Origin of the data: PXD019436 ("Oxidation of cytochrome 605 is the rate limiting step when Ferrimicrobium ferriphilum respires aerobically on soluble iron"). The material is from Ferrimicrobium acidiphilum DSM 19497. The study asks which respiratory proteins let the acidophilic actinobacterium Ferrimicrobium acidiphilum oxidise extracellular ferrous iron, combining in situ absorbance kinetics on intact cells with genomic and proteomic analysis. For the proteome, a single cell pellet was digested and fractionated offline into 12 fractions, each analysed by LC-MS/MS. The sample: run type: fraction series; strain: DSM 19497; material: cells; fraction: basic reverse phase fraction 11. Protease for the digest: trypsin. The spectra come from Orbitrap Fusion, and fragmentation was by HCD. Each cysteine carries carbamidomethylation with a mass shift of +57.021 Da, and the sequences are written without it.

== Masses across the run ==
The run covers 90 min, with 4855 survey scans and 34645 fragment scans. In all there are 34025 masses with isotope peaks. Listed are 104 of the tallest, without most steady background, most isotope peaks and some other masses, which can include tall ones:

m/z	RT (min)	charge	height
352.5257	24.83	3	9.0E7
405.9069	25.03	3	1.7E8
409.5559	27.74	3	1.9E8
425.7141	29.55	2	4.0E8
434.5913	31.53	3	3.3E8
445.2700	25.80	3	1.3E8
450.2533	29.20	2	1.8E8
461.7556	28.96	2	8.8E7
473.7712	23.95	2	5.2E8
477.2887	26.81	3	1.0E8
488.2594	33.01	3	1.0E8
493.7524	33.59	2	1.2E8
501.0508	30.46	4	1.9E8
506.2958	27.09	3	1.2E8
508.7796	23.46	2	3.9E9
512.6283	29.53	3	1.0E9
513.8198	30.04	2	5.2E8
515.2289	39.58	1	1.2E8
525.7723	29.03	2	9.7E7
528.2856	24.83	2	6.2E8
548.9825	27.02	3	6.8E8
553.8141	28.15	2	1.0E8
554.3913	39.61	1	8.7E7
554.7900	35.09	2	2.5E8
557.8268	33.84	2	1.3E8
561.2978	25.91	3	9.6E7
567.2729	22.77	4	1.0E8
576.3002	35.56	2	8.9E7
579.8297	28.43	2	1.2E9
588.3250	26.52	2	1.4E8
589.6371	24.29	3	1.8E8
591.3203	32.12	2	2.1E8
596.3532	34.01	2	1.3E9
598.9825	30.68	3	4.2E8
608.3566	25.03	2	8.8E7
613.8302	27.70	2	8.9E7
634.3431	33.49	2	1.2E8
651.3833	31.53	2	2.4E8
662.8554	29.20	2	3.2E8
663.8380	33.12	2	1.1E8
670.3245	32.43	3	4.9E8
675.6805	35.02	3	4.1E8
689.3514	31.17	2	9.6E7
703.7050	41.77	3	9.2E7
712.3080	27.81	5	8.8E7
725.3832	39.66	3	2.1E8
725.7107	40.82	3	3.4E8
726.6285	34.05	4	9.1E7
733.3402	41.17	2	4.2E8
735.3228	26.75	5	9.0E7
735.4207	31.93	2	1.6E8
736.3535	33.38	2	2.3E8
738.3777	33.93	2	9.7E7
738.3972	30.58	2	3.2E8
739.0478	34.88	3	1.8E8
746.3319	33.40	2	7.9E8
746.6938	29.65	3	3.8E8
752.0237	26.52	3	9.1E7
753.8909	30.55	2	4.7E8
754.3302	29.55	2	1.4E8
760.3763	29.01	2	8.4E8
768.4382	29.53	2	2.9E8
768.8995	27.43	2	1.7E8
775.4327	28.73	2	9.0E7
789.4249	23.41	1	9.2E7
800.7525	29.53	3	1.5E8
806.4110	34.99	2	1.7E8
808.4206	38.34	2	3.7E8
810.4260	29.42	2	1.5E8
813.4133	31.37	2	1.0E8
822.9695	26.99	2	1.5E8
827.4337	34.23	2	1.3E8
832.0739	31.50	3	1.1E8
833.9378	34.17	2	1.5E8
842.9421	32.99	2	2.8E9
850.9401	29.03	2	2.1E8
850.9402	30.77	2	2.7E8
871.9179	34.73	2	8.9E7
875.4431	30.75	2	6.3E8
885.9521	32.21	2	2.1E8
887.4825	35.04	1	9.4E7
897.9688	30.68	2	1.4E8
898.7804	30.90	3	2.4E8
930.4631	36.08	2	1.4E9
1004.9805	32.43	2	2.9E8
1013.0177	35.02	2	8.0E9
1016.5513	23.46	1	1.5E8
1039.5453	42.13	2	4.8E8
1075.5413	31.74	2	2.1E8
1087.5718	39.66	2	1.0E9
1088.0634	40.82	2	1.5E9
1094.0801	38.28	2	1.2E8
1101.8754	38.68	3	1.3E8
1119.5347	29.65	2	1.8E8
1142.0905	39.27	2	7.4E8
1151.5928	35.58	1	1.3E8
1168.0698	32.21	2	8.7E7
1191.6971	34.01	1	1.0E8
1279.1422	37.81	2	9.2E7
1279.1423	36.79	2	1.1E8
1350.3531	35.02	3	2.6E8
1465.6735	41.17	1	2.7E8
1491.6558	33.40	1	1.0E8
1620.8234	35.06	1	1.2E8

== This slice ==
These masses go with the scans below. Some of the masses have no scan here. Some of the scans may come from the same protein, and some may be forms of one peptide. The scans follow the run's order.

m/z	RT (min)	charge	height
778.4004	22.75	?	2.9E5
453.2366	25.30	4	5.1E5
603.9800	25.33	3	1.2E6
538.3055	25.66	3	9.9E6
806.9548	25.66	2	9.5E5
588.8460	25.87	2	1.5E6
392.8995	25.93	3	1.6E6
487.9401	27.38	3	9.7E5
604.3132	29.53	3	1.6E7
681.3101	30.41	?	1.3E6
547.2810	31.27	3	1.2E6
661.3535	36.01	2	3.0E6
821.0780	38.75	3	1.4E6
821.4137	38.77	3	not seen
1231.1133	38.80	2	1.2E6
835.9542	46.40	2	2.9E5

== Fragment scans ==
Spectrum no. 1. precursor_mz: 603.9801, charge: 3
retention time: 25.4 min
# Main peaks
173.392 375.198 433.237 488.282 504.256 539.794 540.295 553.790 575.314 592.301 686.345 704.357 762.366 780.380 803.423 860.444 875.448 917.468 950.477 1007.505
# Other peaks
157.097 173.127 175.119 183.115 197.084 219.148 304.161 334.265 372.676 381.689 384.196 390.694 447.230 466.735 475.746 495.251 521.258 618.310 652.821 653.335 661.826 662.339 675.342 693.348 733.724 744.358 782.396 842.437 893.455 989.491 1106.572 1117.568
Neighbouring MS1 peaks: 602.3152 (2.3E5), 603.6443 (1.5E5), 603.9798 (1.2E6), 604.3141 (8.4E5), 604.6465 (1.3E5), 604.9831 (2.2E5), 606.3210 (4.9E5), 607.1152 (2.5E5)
Plausible peptides: {"VFHHATSLGGVESLAER": 0.99}
From: Cystathionine gamma-synthase (metB, A0A0D8FVL0)
Annotated peaks:
int(GV): 157.097
y1: 175.119
a2: 219.148
y2: 304.161
y3: 375.198
b7-H2O 2+: 381.689
b7 2+: 390.694
b8 2+: 447.230
b9-H2O 2+: 466.735
b9 2+: 475.746
y4: 488.282
b10-H2O 2+: 495.251
b10 2+: 504.256
b4: 521.258
b11 2+: 553.790
y5: 575.314
b5: 592.301
b12 2+: 618.310
b13-H2O 2+: 652.821
b13 2+: 661.826
b6-H2O: 675.342
y6-H2O: 686.345
b6: 693.348
y6: 704.357
b7-H2O: 762.366
b7: 780.380
y15 2+: 782.396
y7: 803.423
y8-H2O: 842.437
y8: 860.444
b8-H2O: 875.448
b8: 893.455
y9: 917.468
b9: 950.477
b10-H2O: 989.491
b10: 1007.505
b11: 1106.572

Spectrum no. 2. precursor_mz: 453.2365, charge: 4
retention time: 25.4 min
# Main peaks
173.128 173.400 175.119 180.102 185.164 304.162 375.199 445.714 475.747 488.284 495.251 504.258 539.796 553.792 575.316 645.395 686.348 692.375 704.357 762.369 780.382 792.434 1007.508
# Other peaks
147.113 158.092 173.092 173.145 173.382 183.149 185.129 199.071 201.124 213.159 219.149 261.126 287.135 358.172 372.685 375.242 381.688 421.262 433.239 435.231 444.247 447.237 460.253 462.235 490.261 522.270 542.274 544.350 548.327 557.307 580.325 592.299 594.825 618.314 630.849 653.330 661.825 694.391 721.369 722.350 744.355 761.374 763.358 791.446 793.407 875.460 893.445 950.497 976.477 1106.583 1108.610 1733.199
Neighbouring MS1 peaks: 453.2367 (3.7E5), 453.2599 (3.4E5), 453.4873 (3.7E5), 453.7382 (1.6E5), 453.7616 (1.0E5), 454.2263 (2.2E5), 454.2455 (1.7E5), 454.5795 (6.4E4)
The same neutral mass as scan 1, at another charge and at about the same time. Shared peaks include that scan's b12 2+, b13 2+, y1, y2, y3, y4, y5 and y6.
Plausible peptides: {"VFHHATSLGGVESLAER": 0.99}
From: Cystathionine gamma-synthase (metB, A0A0D8FVL0)
Annotated peaks:
y1-NH3: 158.092
int(AT): 173.092
int(SL-CO): 173.128
y1: 175.119
int(LA): 185.129
int(SL): 201.124
a2: 219.149
y2-NH3: 287.135
y2: 304.162
y3-NH3: 358.172
y3: 375.199
b7-H2O 2+: 381.688
b8 2+: 447.237
b9 2+: 475.747
y4: 488.284
b10-H2O 2+: 495.251
b10 2+: 504.258
b11 2+: 553.792
y5-H2O: 557.307
y5: 575.316
b5: 592.299
b12 2+: 618.314
b13 2+: 661.825
y6-H2O: 686.348
y6: 704.357
b7-H2O: 762.369
b7: 780.382
b8-H2O: 875.460
b10: 1007.508
b11: 1106.583

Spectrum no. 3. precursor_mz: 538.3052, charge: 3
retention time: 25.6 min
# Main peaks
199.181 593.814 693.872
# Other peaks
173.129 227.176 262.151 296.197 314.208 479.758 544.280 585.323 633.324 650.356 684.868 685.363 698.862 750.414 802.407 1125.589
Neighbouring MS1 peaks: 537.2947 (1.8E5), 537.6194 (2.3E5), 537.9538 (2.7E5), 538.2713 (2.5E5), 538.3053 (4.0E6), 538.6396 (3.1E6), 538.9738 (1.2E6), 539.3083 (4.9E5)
Plausible peptides: {"LISIVERPVTNESR": 0.99}
From: Putative GTPase (FEAC_06530, A0A0D8FX37)
Annotated peaks:
a2: 199.181
b2: 227.176
y2: 262.151
b3-H2O: 296.197
b3: 314.208
y8 2+: 479.758
y9 2+: 544.280
y10 2+: 593.814
y11 2+: 650.356
y12-H2O 2+: 684.868
y12-NH3 2+: 685.363
y12 2+: 693.872
y13 2+: 750.414
y7: 802.407

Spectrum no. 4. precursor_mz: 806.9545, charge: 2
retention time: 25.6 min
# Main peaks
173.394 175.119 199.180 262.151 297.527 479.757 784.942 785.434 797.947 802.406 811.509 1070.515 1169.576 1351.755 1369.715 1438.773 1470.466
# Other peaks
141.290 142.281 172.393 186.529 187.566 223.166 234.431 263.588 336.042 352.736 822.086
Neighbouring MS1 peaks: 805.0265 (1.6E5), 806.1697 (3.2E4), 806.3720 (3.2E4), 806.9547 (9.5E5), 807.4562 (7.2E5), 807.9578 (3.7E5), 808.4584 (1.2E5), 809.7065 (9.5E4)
The same neutral mass as scan 3, in a different charge state and at about the same time. Recurring here: scan 3's y2, y7 and y8 2+.
Plausible peptides: {"LISIVERPVTNESR": 0.90}
From: Putative GTPase (FEAC_06530, A0A0D8FX37)
Annotated peaks:
y1: 175.119
a2: 199.180
y2: 262.151
y8 2+: 479.757
precursor-H2O 2+: 797.947
y7: 802.406
b7: 811.509
y9-NH3: 1070.515
y10-NH3: 1169.576
b12: 1351.755
y12-NH3: 1369.715
b13: 1438.773

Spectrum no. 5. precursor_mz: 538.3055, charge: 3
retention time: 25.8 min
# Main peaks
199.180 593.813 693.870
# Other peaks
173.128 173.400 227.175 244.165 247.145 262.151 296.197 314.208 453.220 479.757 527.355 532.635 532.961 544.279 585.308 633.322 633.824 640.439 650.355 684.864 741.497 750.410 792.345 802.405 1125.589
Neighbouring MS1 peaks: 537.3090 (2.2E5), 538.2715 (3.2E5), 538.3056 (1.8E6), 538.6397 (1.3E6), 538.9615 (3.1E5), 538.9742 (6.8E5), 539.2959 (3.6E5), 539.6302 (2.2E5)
The same neutral mass as scan 4, at another charge and at about the same time. Shared peaks include that scan's y2, y7 and y8 2+.
Plausible peptides: {"LISIVERPVTNESR": 0.99}
From: Putative GTPase (FEAC_06530, A0A0D8FX37)
Annotated peaks:
a2: 199.180
b2: 227.175
y2: 262.151
b3-H2O: 296.197
b3: 314.208
y8 2+: 479.757
precursor-NH3 3+: 532.635
y9 2+: 544.279
y10 2+: 593.813
y11 2+: 650.355
y12-H2O 2+: 684.864
y12 2+: 693.870
y13 2+: 750.410
y7: 802.405

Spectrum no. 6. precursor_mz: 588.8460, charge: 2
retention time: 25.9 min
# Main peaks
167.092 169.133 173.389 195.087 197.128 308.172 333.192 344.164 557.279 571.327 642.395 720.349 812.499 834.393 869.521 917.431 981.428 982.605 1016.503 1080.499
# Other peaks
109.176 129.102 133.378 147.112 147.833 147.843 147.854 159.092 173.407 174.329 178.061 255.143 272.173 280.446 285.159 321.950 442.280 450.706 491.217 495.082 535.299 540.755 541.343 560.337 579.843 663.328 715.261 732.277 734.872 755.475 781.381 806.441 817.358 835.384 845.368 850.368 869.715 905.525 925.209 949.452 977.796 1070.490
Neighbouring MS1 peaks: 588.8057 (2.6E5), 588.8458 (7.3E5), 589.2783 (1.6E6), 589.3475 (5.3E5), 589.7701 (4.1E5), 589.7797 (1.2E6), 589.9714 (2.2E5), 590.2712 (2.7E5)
Plausible peptides: {"GHLGGLTVAVPR": 0.99}
From: Putative GTPase (FEAC_06530, A0A0D8FX37)
Annotated peaks:
a2: 167.092
int(VP-CO): 169.133
b2: 195.087
int(VP): 197.128
y2-NH3: 255.143
y2: 272.173
b3: 308.172
y4: 442.280
b6: 535.299
y5: 541.343
y11 2+: 560.337
precursor-H2O 2+: 579.843
y6: 642.395
y7: 755.475
b9: 806.441
y8: 812.499
y9: 869.521
b10: 905.525
y10: 982.605

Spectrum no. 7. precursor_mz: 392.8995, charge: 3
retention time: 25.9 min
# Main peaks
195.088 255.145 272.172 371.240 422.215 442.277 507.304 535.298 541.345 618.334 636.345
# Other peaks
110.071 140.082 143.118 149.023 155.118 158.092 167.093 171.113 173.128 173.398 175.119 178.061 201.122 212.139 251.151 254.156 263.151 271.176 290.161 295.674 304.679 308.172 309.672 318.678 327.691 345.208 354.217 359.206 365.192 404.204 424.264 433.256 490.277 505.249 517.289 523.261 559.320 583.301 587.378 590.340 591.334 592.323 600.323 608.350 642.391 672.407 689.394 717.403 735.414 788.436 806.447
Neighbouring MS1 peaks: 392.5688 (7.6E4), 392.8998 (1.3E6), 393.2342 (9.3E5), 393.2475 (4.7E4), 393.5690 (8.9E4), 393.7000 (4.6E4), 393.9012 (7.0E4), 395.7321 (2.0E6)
Same neutral mass as scan 6, at another charge and at about the same time. The peaks in common include scan 6's b2, b3, b6, b9, y2, y4, y5 and y6.
Plausible peptides: {"GHLGGLTVAVPR": 0.99}
From: Putative GTPase (FEAC_06530, A0A0D8FX37)
Annotated peaks:
Imm-H: 110.071
int(LG-CO): 143.118
y1-NH3: 158.092
a2: 167.093
int(LG): 171.113
int(TV-CO): 173.128
y1: 175.119
b2: 195.088
int(TV): 201.122
int(HL): 251.151
y2-NH3: 255.145
y5 2+: 271.176
y2: 272.172
b3-H2O: 290.161
b3: 308.172
b7-H2O 2+: 309.672
b7 2+: 318.678
y3-NH3: 354.217
b8-H2O 2+: 359.206
b4: 365.192
y3: 371.240
b5-H2O: 404.204
b5: 422.215
y4-H2O: 424.264
y4: 442.277
a6: 507.304
b6-H2O: 517.289
b6: 535.298
y5: 541.345
a7: 608.350
b7-H2O: 618.334
b7: 636.345
y6: 642.391
b8-H2O: 717.403
b8: 735.414
b9-H2O: 788.436
b9: 806.447

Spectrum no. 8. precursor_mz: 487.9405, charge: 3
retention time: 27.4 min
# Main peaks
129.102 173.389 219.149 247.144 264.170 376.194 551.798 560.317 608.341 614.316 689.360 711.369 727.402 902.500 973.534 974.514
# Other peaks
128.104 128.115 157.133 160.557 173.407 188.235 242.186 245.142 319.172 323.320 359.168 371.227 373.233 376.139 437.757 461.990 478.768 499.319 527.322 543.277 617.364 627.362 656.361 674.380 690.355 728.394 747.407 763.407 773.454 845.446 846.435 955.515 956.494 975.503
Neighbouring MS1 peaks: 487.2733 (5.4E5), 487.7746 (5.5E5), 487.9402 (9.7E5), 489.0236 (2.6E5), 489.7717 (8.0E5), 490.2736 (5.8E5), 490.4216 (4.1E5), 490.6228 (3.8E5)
Plausible peptides: {"FVIKEGVEAIGGSR": 0.99}
From: Large ribosomal subunit protein uL16 (rplP, A0A0D8FXN6)
Annotated peaks:
a2: 219.149
int(IK): 242.186
y5 2+: 245.142
b2: 247.144
y3: 319.172
y4-NH3: 359.168
int(IKE): 371.227
y4: 376.194
y11-NH3 2+: 543.277
y11 2+: 551.798
y6: 560.317
y12 2+: 608.341
b5: 617.364
b6: 674.380
y7: 689.360
b7: 773.454
y9: 845.446
b8: 902.500
b9-H2O: 955.515
b9: 973.534

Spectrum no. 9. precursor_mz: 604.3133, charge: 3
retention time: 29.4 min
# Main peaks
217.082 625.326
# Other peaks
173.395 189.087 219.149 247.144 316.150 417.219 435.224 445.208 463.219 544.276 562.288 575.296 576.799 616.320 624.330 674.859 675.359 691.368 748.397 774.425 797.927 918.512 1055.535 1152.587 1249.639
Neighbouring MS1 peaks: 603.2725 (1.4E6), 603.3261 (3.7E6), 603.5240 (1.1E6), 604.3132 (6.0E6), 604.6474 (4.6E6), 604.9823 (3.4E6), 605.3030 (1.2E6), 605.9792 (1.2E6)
Plausible peptides: unidentified

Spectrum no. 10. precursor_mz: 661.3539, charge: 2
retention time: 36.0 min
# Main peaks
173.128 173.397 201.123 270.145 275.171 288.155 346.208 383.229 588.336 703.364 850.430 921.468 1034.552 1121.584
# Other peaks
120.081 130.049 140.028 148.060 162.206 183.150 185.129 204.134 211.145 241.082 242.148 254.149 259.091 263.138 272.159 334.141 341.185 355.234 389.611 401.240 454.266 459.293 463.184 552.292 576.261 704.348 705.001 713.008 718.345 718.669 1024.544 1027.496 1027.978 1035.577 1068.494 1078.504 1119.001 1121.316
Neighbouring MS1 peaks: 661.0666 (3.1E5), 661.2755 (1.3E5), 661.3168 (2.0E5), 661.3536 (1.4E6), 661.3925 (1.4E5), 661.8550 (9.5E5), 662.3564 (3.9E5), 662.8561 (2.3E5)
Plausible peptides: {"SLSLAFDEIAAGK": 0.99}
From: DNA-directed RNA polymerase subunit omega (rpoZ, A0A0D8FST9)
Annotated peaks:
Imm-F: 120.081
a2: 173.128
int(LA): 185.129
b2: 201.123
y2: 204.134
int(SLA-H2O): 254.149
b3-H2O: 270.145
int(SLA): 272.159
y3: 275.171
b3: 288.155
int(AFD): 334.141
y4: 346.208
b4-H2O: 383.229
b4: 401.240
b5-H2O: 454.266
y5: 459.293
int(AFDE): 463.184
y11-H2O 2+: 552.292
y6: 588.336
y7: 703.364
y8: 850.430
y9: 921.468
y10: 1034.552
y11: 1121.584

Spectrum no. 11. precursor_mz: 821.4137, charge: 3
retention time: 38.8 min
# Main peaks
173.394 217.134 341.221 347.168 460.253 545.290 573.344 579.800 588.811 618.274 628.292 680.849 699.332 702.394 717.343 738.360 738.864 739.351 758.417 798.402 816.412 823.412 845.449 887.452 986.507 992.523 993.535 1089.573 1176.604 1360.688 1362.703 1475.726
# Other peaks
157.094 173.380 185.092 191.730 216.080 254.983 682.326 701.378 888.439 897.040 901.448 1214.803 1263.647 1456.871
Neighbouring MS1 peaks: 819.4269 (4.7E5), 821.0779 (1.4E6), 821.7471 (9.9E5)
Plausible peptides: {"ASDSSVAVVAVDPSSPFSGGAILGDR at M+1": 0.99}
From: Putative GTPase (FEAC_06530, A0A0D8FX37)
Annotated peaks:
int(PS): 185.092
int(AVVA): 341.221
y3: 347.168
y4: 460.253
y11 2+: 545.290
y5: 573.344
y12-H2O 2+: 579.800
y12 2+: 588.811
b7: 618.274
y14 2+: 680.849
b8-H2O: 699.332
b8: 717.343
y15 2+: 738.360
y15 2+ M+1: 738.864
y8: 758.417
b9-H2O: 798.402
b9: 816.412
y17 2+: 823.412
y9: 845.449
b10: 887.452
b11: 986.507
y10: 992.523
y11: 1089.573
y12: 1176.604
y13: 1263.647
y14: 1360.688
y15: 1475.726

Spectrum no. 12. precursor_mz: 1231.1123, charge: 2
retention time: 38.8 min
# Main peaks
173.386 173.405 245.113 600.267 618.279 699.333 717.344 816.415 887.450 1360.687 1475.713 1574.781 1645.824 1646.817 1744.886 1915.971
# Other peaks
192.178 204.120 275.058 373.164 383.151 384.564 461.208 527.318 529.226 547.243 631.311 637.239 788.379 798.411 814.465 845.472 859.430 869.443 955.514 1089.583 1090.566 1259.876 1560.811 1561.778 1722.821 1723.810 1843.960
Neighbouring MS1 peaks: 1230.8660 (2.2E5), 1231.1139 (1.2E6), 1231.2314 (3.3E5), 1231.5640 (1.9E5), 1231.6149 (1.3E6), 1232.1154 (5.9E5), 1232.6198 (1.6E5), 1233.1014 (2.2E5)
Plausible peptides: {"ASDSSVAVVAVDPSSPFSGGAILGDR": 0.90}
From: Putative GTPase (FEAC_06530, A0A0D8FX37)
Annotated peaks:
b6-H2O: 529.226
b6: 547.243
b7-H2O: 600.267
b7: 618.279
b8-H2O: 699.333
b8: 717.344
b9-H2O: 798.411
b9: 816.415
b10-H2O: 869.443
b10: 887.450
y11: 1089.583
y14: 1360.687
y15: 1475.713
y16: 1574.781
y17: 1645.824
y17 M+1: 1646.817
y18: 1744.886
y19: 1843.960

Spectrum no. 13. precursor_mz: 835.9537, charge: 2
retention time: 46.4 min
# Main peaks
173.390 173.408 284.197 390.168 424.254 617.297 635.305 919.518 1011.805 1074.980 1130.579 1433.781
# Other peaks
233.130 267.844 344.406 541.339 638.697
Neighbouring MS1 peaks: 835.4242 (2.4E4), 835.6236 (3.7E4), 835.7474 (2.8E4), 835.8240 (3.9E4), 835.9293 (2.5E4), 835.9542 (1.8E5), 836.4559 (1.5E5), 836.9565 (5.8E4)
Plausible peptides: {"VALVSAPDLGLPYEGGL": 0.60}
From: Orotate phosphoribosyltransferase (pyrE, A0A0D8FVG3), if the peptide is right
Annotated peaks:
b3: 284.197
int(PYE): 390.168
b6: 541.339
y6-H2O: 617.297
y6: 635.305
y11: 1130.579

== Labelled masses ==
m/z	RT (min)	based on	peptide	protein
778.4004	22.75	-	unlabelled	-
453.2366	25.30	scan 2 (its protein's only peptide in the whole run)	VFHHATSLGGVESLAER	metB (rests on one peptide)
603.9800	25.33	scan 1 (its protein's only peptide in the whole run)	VFHHATSLGGVESLAER	metB (rests on one peptide)
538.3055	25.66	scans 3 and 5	LISIVERPVTNESR	Putative GTPase (A0A0D8FX37)
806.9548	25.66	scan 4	LISIVERPVTNESR	Putative GTPase (A0A0D8FX37)
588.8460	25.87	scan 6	GHLGGLTVAVPR	Putative GTPase (A0A0D8FX37)
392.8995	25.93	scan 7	GHLGGLTVAVPR	Putative GTPase (A0A0D8FX37)
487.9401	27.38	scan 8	FVIKEGVEAIGGSR	rplP
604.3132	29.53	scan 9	unlabelled	-
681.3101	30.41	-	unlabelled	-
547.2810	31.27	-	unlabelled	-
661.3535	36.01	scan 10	SLSLAFDEIAAGK	rpoZ
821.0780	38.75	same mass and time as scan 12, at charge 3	ASDSSVAVVAVDPSSPFSGGAILGDR	Putative GTPase (A0A0D8FX37)
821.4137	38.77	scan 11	ASDSSVAVVAVDPSSPFSGGAILGDR at M+1	Putative GTPase (A0A0D8FX37)
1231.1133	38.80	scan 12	ASDSSVAVVAVDPSSPFSGGAILGDR	Putative GTPase (A0A0D8FX37)
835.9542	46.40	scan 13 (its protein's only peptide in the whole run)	VALVSAPDLGLPYEGGL (uncertain)	pyrE, if the peptide is right (rests on one peptide)

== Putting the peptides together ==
- Scans 3, 4, 5, 6, 7, 11 and 12: 3 peptides of Putative GTPase (FEAC_06530, A0A0D8FX37). These scans cover residues 23-36, 75-100 and 121-132 of its 320 residues.